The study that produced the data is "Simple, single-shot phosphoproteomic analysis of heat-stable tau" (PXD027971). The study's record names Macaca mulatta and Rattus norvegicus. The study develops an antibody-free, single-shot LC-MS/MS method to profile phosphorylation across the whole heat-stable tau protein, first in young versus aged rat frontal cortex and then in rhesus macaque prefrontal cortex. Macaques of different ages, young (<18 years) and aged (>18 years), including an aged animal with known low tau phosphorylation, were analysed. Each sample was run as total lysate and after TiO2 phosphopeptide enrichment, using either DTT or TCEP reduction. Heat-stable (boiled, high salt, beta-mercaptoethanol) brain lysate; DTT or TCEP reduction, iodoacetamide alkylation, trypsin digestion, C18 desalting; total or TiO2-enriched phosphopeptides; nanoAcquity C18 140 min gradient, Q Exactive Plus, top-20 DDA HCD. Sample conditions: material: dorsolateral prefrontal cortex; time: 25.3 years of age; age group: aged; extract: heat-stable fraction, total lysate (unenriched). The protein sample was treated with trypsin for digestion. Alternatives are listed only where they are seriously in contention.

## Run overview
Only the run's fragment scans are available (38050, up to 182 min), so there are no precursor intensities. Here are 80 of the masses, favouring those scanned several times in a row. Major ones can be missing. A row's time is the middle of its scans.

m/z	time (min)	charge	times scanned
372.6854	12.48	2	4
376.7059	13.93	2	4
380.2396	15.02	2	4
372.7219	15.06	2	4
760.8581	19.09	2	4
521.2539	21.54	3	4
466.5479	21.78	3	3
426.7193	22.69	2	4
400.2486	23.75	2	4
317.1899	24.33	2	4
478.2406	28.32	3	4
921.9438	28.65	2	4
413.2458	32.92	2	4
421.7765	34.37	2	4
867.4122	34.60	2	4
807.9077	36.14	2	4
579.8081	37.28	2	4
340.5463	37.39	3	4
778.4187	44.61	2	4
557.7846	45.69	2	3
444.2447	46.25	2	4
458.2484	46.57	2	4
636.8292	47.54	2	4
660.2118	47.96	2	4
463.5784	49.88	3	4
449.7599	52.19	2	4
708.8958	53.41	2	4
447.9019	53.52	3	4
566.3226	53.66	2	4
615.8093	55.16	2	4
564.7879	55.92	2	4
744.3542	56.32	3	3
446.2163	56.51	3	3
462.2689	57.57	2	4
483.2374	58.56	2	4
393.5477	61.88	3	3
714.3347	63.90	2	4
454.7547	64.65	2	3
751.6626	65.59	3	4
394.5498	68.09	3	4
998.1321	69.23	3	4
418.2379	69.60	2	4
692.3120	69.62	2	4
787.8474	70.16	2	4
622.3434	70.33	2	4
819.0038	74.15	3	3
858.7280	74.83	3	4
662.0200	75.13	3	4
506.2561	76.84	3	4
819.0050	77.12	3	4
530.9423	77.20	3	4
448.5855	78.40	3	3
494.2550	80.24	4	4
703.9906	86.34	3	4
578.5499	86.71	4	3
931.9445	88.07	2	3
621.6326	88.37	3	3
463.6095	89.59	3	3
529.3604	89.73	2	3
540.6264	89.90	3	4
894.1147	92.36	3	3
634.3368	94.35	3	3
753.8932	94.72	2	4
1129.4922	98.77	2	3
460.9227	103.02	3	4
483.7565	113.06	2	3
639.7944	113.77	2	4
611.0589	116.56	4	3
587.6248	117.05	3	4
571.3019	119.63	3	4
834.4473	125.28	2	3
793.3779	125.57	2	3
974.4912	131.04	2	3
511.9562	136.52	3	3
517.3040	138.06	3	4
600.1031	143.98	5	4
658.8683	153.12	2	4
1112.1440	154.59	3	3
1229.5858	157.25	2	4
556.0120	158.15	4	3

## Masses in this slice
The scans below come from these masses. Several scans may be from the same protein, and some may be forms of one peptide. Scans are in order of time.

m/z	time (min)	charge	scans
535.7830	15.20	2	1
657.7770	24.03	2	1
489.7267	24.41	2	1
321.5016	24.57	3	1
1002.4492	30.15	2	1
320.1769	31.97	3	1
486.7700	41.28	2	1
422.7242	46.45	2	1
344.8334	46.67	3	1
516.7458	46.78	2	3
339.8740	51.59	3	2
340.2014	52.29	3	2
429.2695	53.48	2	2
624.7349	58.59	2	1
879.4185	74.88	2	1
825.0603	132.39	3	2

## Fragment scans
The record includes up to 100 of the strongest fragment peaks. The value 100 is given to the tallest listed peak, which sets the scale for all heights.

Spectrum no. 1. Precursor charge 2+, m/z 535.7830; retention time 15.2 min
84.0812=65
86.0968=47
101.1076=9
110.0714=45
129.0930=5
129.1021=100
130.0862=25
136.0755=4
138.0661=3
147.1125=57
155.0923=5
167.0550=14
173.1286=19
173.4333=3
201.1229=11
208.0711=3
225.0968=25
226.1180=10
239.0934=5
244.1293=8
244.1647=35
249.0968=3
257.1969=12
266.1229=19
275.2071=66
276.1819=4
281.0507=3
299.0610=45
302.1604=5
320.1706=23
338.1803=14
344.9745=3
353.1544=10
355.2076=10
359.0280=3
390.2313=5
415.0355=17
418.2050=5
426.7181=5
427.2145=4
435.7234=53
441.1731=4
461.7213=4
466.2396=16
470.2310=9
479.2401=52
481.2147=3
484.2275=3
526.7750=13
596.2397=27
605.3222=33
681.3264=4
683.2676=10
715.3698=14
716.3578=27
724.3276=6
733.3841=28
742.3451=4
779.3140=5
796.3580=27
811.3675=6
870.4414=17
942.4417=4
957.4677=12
Assignments: imm K-NH3 (84.0812); imm L/I (86.0968); imm K (101.1076); imm H (110.0714); y1-H2O (129.1021); y1-NH3 (130.0862); y1 (147.1125); a2 (173.1286); b2 (201.1229); int SH (225.0968); int DK (244.1293); y2-H2O (257.1969); int HQ (266.1229); y2 (275.2071); b3-H2O (320.1706); b3 (338.1803); int SHQ (353.1544); y3 (390.2313); y7-H2O++ (426.7181); y7-NH3++ (427.2145); y7++ (435.7234); b4 (466.2396); y8-H2O++ (470.2310); y8++ (479.2401); int HQSQ (481.2147); precursor-H2O++ (526.7750); y5 (605.3222); b6 (681.3264); y6-H2O (715.3698); y6-NH3 (716.3578); y6 (733.3841); b7 (796.3580); y7 (870.4414); y8 (957.4677)
Putative IDs:
* ISHQSQDKK, 99%

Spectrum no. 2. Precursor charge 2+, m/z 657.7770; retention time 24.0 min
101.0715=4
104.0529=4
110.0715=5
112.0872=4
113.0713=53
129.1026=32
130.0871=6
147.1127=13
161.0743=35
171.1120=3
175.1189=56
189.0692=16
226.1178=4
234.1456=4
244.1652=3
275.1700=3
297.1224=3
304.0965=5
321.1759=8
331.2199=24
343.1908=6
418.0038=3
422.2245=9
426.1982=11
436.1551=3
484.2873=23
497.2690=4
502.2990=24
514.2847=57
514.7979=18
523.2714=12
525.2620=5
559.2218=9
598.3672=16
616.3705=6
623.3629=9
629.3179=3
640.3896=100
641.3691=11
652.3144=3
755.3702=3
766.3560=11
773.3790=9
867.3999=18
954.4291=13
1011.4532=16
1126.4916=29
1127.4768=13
Assignments: imm M (104.0529); y1-H2O (129.1026); y1-NH3 (130.0871); y1 (147.1127); a2 (161.0743); b2 (189.0692); y2 (234.1456); b3 (304.0965); y3 (321.1759); y4 (422.2245); y5 (523.2714); y6 (652.3144); y7 (766.3560); y8 (867.3999); y9 (954.4291); y10 (1011.4532); y11 (1126.4916)
Putative IDs:
* GMDGSTNETTSSK, 99%

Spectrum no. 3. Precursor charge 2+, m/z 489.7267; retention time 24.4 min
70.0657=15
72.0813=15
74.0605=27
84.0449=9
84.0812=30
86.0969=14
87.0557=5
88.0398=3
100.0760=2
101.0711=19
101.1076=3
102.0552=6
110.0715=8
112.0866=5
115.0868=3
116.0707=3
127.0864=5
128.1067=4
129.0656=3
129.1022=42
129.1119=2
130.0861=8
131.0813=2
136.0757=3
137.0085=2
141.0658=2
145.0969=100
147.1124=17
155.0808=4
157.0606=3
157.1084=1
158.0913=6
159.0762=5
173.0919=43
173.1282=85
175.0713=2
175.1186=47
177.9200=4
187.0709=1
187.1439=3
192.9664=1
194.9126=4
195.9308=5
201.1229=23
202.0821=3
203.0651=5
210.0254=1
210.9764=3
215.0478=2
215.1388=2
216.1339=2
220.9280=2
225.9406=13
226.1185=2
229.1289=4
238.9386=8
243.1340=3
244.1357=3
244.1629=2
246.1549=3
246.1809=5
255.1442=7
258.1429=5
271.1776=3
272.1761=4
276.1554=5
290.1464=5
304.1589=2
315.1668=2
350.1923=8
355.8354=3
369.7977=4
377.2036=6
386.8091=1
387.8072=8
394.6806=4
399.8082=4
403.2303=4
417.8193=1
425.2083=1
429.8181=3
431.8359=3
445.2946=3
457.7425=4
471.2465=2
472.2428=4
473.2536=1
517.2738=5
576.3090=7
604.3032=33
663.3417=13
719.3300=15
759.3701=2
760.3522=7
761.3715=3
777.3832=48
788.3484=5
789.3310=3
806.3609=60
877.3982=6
Assignments: a1 (74.0605); imm L/I (86.0969); imm N (87.0557); imm D (88.0398); imm R-NH3 (112.0866); imm R (129.1119); a2 (145.0969); b2-H2O (155.0808); y1-H2O (157.1084); y1-NH3 (158.0913); b2 (173.0919); y1 (175.1186); y2 (290.1464); int SNL (315.1668); y7-H2O++ (394.6806); y3 (403.2303); y4 (517.2738); y5 (604.3032); y6 (719.3300); y7-H2O (788.3484); y7-NH3 (789.3310); y7 (806.3609); y8 (877.3982)
Putative IDs:
* TASDSNLDR, 99%

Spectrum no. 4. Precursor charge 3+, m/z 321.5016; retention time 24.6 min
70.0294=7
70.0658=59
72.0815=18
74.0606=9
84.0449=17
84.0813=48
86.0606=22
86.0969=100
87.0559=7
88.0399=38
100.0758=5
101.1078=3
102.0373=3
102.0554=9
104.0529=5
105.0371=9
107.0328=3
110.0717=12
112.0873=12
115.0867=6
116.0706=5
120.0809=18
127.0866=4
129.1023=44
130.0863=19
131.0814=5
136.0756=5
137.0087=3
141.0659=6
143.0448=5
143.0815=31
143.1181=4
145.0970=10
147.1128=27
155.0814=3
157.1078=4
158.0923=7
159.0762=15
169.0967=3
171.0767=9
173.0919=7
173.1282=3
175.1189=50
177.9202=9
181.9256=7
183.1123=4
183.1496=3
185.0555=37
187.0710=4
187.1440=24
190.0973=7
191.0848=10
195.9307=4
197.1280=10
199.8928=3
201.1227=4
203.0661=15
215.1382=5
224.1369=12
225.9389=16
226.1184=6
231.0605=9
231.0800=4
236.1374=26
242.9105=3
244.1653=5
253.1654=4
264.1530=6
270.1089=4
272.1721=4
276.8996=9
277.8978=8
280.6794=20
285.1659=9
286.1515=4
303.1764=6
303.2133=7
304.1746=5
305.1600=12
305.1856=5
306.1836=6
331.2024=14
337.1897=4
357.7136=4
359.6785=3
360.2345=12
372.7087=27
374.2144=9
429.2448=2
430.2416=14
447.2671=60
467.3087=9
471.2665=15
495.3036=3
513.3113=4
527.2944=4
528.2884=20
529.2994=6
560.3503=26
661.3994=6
Assignments: imm T (74.0606); imm K-NH3 (84.0813); imm L/I (86.0969); a1 (88.0399); imm K (101.1078); imm R-NH3 (112.0873); y1-H2O (157.1078); y1-NH3 (158.0923); y1 (175.1189); a2 (203.0661); y4++ (224.1369); b2 (231.0605); y5++ (280.6794); y2 (303.2133); y6++ (331.2024); y7-H2O++ (357.7136); y3 (360.2345); y4-NH3 (430.2416); y4 (447.2671); y5 (560.3503); y6 (661.3994)
Putative IDs:
* DDATLSGKR, 99%

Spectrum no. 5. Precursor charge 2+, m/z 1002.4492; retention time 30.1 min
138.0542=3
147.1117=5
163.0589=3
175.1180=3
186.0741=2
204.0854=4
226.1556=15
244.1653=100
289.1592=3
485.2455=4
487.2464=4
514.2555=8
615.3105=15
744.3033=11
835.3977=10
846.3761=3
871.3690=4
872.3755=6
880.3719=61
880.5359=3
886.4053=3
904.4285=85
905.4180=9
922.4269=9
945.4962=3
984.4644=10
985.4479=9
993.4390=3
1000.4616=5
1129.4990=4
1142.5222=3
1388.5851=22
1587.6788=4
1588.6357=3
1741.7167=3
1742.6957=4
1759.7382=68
Assignments: y1 (147.1117); y2-H2O (226.1556); y2 (244.1653); y5 (487.2464); y7 (615.3105); b6 (744.3033); b17-H2O++ (871.3690); b7 (872.3755); b17++ (880.3719); precursor-NH3++ (993.4390); b8 (1000.4616); b9 (1129.4990); b12 (1388.5851); b15 (1587.6788); b17-H2O (1741.7167); b17-NH3 (1742.6957); b17 (1759.7382)
Putative IDs:
* AREEEEQKESGDGAAGDPK selected as M+1, 99%

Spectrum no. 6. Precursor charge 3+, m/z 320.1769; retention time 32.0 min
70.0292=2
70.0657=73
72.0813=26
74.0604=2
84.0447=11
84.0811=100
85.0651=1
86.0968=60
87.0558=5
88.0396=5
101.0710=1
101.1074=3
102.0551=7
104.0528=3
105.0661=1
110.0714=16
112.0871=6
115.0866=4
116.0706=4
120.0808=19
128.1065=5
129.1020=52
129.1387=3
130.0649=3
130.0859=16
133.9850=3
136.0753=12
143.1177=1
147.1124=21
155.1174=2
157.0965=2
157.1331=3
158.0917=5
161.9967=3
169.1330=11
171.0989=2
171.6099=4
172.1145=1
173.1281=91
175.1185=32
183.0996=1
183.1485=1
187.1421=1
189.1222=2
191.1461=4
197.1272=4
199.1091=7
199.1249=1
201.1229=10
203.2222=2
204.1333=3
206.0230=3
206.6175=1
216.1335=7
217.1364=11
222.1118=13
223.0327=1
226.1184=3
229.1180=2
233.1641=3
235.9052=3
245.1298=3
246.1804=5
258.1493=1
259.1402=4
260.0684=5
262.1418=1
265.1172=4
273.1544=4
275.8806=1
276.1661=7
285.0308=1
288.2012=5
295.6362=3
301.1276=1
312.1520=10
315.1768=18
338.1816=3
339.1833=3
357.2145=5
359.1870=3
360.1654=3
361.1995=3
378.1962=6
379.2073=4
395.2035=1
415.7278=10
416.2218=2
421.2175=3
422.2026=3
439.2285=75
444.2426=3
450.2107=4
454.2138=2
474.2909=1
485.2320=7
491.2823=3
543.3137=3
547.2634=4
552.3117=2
Assignments: imm P (70.0657); imm V (72.0813); y1++ (74.0604); imm E-H2O (84.0447); imm K-NH3 (84.0811); imm D (88.0396); a1 (101.1074); imm E (102.0551); y1-H2O (129.1020); y1-NH3 (130.0859); y1 (147.1124); y2 (246.1804); b3 (273.1544); y3-H2O (357.2145); y7-H2O++ (378.1962); y4 (474.2909); b5 (485.2320)
Putative IDs:
* KGSPDVEVK, 70%

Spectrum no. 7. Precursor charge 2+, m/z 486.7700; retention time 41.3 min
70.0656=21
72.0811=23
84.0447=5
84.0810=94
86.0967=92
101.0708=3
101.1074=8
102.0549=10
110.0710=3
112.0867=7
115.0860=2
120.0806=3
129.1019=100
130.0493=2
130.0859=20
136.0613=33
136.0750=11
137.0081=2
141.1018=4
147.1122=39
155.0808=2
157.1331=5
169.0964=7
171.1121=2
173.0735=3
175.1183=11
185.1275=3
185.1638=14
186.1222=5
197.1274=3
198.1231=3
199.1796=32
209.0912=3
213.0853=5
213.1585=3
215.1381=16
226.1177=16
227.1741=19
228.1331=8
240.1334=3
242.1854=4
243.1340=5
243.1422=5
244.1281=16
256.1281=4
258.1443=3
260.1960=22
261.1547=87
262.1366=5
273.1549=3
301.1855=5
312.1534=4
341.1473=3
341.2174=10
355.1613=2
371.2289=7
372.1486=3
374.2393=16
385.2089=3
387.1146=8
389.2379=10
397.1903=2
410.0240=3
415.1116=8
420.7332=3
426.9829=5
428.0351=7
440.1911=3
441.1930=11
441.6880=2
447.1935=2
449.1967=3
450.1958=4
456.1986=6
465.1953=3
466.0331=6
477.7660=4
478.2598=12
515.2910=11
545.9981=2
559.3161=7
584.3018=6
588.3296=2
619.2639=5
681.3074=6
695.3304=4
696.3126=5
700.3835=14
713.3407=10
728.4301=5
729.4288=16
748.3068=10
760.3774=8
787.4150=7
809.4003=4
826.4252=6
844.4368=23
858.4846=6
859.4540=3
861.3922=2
Assignments: imm P (70.0656); imm V (72.0811); imm E-H2O (84.0447); imm K-NH3 (84.0810); imm L/I (86.0967); a1 (101.1074); imm E (102.0549); y1-H2O (129.1019); y1-NH3 (130.0859); y1 (147.1122); b2-NH3 (169.0964); b2 (186.1222); y2-H2O (242.1854); b3-NH3 (256.1281); y2 (260.1960); b3 (273.1549); int PDV (312.1534); y3-H2O (371.2289); y7-H2O++ (385.2089); y3 (389.2379); int PDVE (441.1930); precursor-H2O++ (477.7660); precursor-NH3++ (478.2598); b6 (584.3018); b7-H2O (695.3304); b7-NH3 (696.3126); y6 (700.3835); b7 (713.3407); y7 (787.4150); b8-NH3 (809.4003); b8 (826.4252); y8 (844.4368)
Putative IDs:
* KGSPDVELK, 99%

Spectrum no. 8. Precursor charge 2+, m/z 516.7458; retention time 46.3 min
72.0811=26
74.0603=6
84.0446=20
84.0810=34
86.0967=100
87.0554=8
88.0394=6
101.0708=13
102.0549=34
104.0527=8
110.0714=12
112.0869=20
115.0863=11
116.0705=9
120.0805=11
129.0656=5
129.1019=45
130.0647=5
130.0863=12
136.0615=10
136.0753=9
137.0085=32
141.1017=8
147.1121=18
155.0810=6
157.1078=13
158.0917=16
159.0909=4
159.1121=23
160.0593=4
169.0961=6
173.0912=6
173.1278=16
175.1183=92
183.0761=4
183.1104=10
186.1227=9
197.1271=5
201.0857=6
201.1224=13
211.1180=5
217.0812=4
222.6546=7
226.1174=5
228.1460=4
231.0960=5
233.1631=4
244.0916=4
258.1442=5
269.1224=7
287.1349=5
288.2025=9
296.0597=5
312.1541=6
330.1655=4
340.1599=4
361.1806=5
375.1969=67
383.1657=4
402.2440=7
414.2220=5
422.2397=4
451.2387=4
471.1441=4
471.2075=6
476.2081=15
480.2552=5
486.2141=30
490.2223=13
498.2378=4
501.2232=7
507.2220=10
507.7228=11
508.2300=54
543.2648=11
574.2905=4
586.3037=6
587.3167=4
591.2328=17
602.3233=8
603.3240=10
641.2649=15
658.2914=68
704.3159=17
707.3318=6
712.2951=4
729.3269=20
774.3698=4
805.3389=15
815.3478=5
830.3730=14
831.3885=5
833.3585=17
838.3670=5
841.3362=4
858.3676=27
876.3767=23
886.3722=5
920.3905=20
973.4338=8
Assignments: imm E-H2O (84.0446); imm D (88.0394); imm E (102.0549); imm R-NH3 (112.0869); y1-H2O (157.1078); y1-NH3 (158.0917); imm W (159.0909); y1 (175.1183); b2-NH3 (211.1180); b2 (228.1460); y2-NH3 (287.1349); y3 (375.1969); b3 (414.2220); y4 (490.2223); precursor-NH3++ (508.2300); b4 (543.2648); b5-NH3 (641.2649); b5 (658.2914); b6-NH3 (712.2951); b6 (729.3269); y6 (805.3389); a7 (830.3730); b7-NH3 (841.3362); b7 (858.3676); y7 (876.3767)
Putative IDs:
* RAWEDAER, 99%

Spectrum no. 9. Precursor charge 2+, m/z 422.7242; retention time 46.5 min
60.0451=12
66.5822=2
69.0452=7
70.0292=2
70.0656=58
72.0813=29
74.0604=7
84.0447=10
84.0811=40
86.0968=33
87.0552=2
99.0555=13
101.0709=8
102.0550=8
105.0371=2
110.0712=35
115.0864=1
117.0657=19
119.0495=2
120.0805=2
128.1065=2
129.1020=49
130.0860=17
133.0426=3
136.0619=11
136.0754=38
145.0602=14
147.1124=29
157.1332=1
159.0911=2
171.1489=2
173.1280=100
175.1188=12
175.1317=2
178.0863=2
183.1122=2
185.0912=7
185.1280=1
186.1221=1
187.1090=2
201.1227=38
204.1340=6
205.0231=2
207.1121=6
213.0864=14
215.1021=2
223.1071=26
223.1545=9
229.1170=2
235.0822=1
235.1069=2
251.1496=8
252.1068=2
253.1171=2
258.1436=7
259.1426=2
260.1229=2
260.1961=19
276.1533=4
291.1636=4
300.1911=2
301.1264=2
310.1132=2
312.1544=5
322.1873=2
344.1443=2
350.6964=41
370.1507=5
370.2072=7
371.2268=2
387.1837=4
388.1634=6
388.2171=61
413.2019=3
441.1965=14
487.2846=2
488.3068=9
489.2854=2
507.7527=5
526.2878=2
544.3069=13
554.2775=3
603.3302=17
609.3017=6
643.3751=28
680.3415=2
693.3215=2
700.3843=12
Relative to scan 7, the neutral mass is about 128.09 Da lighter. The peaks in common include that scan's y1, y2 and y6. Moved by the same mass: scan 7's b3 to 145.0602 (b2 here).
Assignments: imm S (60.0451); imm P (70.0656); imm V (72.0813); imm E-H2O (84.0447); imm K-NH3 (84.0811); imm L/I (86.0968); imm E (102.0550); a2 (117.0657); y1-H2O (129.1020); y1-NH3 (130.0860); b2 (145.0602); y1 (147.1124); y2 (260.1961); int PDV (312.1544); int DVE (344.1443); y6++ (350.6964); y3-H2O (371.2268); int PDVE (441.1965); y4 (488.3068); int PDVEL (554.2775); y5 (603.3302); y6 (700.3843)
Putative IDs:
* GSPDVELK, 95%
Probably mixed in: TVVGVPSGK (2+, m/z 422.25): b2 (201.1227); y2 (204.1340); y3 (291.1636); b3 (300.1911); y4 (388.2171); y5 (487.2846); y6 (544.3069); y7 (643.3751)

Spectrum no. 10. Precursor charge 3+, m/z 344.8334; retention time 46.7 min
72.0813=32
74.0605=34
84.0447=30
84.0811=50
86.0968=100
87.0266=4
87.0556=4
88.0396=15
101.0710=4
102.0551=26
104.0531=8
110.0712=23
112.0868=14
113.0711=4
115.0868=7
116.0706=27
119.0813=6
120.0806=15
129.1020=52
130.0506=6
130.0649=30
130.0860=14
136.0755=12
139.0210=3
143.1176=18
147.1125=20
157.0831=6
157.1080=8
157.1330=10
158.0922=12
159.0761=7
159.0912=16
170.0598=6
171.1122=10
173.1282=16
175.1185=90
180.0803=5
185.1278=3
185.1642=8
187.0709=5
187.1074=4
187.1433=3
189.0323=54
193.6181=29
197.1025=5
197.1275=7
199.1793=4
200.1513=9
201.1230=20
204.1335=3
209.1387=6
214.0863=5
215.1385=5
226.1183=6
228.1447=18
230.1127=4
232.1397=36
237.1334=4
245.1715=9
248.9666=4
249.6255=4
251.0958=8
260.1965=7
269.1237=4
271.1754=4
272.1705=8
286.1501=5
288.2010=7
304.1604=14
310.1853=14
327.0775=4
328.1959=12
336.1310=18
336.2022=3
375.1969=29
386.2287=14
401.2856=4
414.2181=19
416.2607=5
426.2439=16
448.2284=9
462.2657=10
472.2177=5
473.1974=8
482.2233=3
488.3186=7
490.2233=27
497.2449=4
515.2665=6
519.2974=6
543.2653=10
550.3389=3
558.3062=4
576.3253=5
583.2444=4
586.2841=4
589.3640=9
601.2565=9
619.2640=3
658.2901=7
Same neutral mass as scan 8, at another charge and at about the same time. The peaks in common include scan 8's b2, b3, b4, b5, y1, y3 and y4.
Assignments: imm E-H2O (84.0447); imm D (88.0396); imm E (102.0551); imm R-NH3 (112.0868); y1-H2O (157.1080); y1-NH3 (158.0922); imm W (159.0912); y1 (175.1185); a2 (200.1513); b2 (228.1447); y2-H2O (286.1501); y2 (304.1604); y3 (375.1969); a3 (386.2287); b3 (414.2181); y4-H2O (472.2177); y4-NH3 (473.1974); y4 (490.2233); a4 (515.2665); b4 (543.2653); y5-H2O (601.2565); y5 (619.2640); b5 (658.2901)
Putative IDs:
* RAWEDAER, 99%

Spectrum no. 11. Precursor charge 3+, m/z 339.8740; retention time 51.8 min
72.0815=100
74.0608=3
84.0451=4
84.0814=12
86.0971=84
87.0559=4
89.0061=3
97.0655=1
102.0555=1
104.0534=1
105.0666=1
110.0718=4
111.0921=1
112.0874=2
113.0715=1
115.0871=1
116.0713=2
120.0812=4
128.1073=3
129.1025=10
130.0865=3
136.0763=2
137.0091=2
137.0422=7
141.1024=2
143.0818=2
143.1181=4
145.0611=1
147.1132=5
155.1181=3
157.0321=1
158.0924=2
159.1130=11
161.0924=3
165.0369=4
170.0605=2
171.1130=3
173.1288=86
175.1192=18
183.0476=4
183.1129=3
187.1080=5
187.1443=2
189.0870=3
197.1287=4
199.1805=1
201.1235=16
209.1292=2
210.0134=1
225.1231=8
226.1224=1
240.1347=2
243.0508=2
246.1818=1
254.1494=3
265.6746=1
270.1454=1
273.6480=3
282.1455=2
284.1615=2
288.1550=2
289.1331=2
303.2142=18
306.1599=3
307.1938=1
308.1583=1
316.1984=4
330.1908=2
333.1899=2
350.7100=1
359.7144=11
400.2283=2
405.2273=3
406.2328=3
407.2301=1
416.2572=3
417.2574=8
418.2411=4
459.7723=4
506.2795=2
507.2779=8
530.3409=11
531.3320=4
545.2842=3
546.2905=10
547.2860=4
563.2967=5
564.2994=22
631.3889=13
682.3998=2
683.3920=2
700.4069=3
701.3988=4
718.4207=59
Assignments: imm V (72.0815); imm T (74.0608); imm K-NH3 (84.0814); imm L/I (86.0971); imm N (87.0559); imm R-NH3 (112.0874); y1-NH3 (158.0924); a2 (159.1130); int ST-CO (161.0924); int SI-CO (173.1288); y1 (175.1192); int SI-H2O (183.1129); b2 (187.1080); int ST (189.0870); int SI (201.1235); y3++ (209.1292); y4++ (265.6746); int SIS-H2O (270.1454); int SIS (288.1550); y2 (303.2142); y5-H2O++ (307.1938); y5++ (316.1984); y6-H2O++ (350.7100); y6++ (359.7144); y3-NH3 (400.2283); y7++ (416.2572); y3 (417.2574); y8++ (459.7723); y4 (530.3409); y5 (631.3889); y6-H2O (700.4069); y6-NH3 (701.3988); y6 (718.4207)
Putative IDs:
* VSISTLNKR, 99%

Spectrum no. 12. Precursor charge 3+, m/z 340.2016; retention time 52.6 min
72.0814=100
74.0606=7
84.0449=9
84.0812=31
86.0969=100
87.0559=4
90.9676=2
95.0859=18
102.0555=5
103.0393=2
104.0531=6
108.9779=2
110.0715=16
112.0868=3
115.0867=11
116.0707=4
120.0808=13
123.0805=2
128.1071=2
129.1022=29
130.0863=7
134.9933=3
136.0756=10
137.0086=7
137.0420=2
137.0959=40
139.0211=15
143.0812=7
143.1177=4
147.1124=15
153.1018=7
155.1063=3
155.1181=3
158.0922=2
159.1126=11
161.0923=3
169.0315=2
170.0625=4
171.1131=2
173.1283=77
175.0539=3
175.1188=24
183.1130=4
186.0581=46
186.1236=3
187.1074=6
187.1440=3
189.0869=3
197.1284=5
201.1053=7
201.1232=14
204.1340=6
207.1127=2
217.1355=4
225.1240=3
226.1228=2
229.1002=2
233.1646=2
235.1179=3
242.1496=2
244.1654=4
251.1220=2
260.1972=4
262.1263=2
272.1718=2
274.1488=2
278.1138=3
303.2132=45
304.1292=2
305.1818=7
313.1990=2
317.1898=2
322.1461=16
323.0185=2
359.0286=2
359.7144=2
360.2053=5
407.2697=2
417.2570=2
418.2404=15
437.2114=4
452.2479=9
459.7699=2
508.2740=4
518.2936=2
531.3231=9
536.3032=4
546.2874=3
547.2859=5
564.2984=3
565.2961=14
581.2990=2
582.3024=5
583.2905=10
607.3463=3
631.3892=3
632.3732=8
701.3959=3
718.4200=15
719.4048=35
Relative to scan 11, the neutral mass is about 0.98 Da heavier. Shared peaks include that scan's b2, y1 and y2. Shifted by that mass, divided by the ion's charge: that scan's y3 to 418.2404, y4 to 531.3231, y5 to 632.3732, y6 to 719.4048, y6++ to 360.2053.
Assignments: imm V (72.0814); imm T (74.0606); imm K-NH3 (84.0812); imm L/I (86.0969); imm R-NH3 (112.0868); y1-NH3 (158.0922); a2 (159.1126); y1 (175.1188); b2 (187.1074); y2 (303.2132); y6++ (360.2053); y3 (418.2404); y4 (531.3231); y5 (632.3732); y6-H2O (701.3959); y6 (719.4048)
Putative IDs:
* VSISTLN(+0.98)KR, 99%

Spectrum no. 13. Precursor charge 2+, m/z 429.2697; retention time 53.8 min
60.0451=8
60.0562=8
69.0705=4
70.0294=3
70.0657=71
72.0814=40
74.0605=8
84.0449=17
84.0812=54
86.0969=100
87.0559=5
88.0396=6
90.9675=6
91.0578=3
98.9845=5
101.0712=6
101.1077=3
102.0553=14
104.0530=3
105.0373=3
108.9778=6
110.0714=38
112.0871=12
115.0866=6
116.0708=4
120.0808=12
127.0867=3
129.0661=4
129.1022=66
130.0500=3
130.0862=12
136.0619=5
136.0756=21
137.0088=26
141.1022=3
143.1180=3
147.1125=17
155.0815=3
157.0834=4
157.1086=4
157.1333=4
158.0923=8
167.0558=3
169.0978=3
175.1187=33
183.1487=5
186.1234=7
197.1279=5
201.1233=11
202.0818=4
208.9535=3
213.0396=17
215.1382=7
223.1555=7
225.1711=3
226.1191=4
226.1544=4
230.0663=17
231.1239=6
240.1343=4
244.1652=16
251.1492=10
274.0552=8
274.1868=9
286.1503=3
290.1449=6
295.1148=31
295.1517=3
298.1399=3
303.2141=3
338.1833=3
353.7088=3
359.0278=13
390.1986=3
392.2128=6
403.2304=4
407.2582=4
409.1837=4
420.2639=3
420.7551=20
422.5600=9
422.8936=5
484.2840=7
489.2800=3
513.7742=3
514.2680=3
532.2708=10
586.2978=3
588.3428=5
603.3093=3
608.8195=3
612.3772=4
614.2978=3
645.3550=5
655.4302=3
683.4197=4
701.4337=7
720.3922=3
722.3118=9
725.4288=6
Assignments: imm T (74.0605); imm L/I (86.0969); imm R-NH3 (112.0871); y1-H2O (157.1086); y1-NH3 (158.0923); y1 (175.1187); y3-NH3 (286.1503); precursor-H2O++ (420.2639); precursor-NH3++ (420.7551); y6 (588.3428); b6 (612.3772); b7 (683.4197); y7 (701.4337)
Putative IDs:
* RLTLAGAR, 95%

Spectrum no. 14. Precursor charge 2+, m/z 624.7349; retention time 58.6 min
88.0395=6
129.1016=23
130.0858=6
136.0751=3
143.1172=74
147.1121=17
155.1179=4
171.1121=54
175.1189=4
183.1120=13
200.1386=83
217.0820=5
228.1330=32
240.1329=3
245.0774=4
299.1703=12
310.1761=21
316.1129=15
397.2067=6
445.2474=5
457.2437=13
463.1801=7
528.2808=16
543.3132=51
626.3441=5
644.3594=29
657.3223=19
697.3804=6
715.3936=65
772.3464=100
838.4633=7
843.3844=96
Assignments: none
Putative IDs: no peptide assigned

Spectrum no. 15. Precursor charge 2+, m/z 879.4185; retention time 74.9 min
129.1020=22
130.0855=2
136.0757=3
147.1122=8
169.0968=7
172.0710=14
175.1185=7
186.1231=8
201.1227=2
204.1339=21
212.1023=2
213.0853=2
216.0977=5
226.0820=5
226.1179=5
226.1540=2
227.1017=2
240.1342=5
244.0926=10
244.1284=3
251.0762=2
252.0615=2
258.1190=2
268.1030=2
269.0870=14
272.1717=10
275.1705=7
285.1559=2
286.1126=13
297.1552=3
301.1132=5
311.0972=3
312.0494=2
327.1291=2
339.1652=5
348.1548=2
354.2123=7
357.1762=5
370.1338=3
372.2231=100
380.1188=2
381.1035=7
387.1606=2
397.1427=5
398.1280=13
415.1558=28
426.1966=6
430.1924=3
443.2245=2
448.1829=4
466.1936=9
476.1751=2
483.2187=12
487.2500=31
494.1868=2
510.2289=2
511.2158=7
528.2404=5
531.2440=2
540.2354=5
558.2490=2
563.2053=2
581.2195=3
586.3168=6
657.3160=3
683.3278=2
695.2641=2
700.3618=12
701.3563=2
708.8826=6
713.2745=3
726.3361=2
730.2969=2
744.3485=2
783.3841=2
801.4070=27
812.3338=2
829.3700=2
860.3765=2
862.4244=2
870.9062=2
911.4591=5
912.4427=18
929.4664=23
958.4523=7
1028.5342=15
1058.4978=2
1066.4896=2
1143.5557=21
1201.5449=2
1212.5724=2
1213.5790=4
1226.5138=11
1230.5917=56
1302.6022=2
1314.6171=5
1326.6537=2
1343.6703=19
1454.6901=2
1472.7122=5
Assignments: y1-H2O (129.1020); y1-NH3 (130.0855); y1 (147.1122); int PA (169.0968); b2 (172.0710); y2-H2O (186.1231); int LS (201.1227); y2 (204.1339); int DP (213.0853); int TN (216.0977); int NE-H2O (226.0820); int PAG (226.1179); int NE (244.0926); a3 (258.1190); b3-H2O (268.1030); b3-NH3 (269.0870); y3 (275.1705); b3 (286.1126); int GNE (301.1132); int NEL-H2O (339.1652); y4-H2O (354.2123); int NEL (357.1762); y4 (372.2231); a4 (387.1606); b4-H2O (397.1427); b4-NH3 (398.1280); b4 (415.1558); int NVDP (426.1966); int SDVQ (430.1924); int VQTN (443.2245); y5 (487.2500); b5-H2O (510.2289); b5-NH3 (511.2158); b5 (528.2404); y6 (586.3168); y7-NH3 (683.3278); y7 (700.3618); b7-NH3 (713.2745); b7 (730.2969); y8 (801.4070); b8-NH3 (812.3338); b8 (829.3700); precursor-NH3++ (870.9062); y9-H2O (911.4591); y9-NH3 (912.4427); y9 (929.4664); y10 (1028.5342); y11 (1143.5557); y12-H2O (1212.5724); y12 (1230.5917); y13-NH3 (1326.6537); y13 (1343.6703); y14 (1472.7122)
Putative IDs:
* NGNELSDVQTNVDPAGK, 99%

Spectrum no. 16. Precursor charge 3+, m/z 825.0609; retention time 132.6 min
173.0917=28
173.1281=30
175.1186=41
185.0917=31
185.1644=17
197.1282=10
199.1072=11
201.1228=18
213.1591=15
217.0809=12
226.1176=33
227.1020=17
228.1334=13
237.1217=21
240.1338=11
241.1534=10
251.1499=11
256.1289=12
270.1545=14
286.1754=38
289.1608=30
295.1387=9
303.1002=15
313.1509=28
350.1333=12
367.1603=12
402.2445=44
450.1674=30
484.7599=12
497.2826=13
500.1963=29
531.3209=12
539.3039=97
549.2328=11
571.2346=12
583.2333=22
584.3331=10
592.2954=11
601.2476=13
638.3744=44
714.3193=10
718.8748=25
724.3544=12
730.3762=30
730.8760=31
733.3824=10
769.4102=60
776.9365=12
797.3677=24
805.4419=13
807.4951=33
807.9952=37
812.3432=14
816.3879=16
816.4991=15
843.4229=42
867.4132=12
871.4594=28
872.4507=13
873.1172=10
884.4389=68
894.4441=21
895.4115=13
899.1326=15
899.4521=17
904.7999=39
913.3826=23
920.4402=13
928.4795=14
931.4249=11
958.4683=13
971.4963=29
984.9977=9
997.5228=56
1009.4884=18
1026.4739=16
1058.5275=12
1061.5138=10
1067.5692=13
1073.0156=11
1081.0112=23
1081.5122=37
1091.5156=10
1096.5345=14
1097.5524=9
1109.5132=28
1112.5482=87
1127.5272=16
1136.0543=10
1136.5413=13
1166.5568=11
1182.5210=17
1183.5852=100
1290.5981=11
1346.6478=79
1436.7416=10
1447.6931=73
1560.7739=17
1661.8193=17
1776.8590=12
Assignments: y1 (175.1186); b2 (185.0917); int SE (217.0809); int PQ (226.1176); int LN (228.1334); int HL (251.1499); int PAS (256.1289); y4++ (270.1545); y2 (289.1608); b3-H2O (295.1387); b3 (313.1509); int YAD (350.1333); y3 (402.2445); int PASED (500.1963); y4 (539.3039); y10++ (592.2954); int PASEDT (601.2476); y5 (638.3744); y12++ (724.3544); y6 (769.4102); b8 (812.3432); y7-NH3 (867.4132); y7 (884.4389); b9 (913.3826); y8 (997.5228); b10 (1026.4739); y19++ (1081.0112); y19++ 13C (1081.5122); b11-H2O (1109.5132); y9 (1112.5482); b11 (1127.5272); y20-NH3++ (1136.5413); y10-NH3 (1166.5568); y10 (1183.5852); b12 (1290.5981); y11 (1346.6478); y12 (1447.6931); y13 (1560.7739); y14 (1661.8193); y15 (1776.8590)
Putative IDs:
* SPQPASEDTLTYADLDMVHLNR, 99%

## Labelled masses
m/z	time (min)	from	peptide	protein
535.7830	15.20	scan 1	ISHQSQDKK	PHPT1
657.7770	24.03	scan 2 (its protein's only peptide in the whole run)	GMDGSTNETTSSK	RRP15 (rests on one peptide)
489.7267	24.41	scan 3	TASDSNLDR	CCDC28A
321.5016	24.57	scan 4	DDATLSGKR	PDAP1
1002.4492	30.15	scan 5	AREEEEQKESGDGAAGDPK selected as M+1	PDAP1
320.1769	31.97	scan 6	KGSPDVEVK (uncertain)	SIRPA, if the peptide is right
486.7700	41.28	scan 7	KGSPDVELK	a variant or close relative of SIRPA
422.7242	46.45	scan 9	GSPDVELK	a variant or close relative of SIRPA
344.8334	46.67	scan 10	RAWEDAER	NCAN
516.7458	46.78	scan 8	RAWEDAER	NCAN
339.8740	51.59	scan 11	VSISTLNKR	Neuronal growth regulator 1 (A0A8J8XL07)
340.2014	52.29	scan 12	VSISTLN(+0.98)KR	Neuronal growth regulator 1 (A0A8J8XL07)
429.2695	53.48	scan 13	RLTLAGAR	NCAN
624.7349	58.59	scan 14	unassigned	-
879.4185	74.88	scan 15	NGNELSDVQTNVDPAGK	a variant or close relative of SIRPA
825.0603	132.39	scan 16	SPQPASEDTLTYADLDMVHLNR	SIRPA

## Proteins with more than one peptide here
- Scans 4 and 5: 2 peptides of PDGFA associated protein 1 (PDAP1, F7BKG0). These scans cover residues 44-62 and 175-183 of its 191 residues.
- Scans 7, 9, 15 and 16: 4 peptides of Signal regulatory protein alpha (SIRPA, A0A5F7ZTA6) or of its close relatives. Scan 6 may belong here too.
- Scans 8, 10 and 13: 2 peptides of Neurocan core protein (NCAN, A0A5F7ZUP0). These scans cover residues 270-277 and 1106-1113 of its 1320 residues.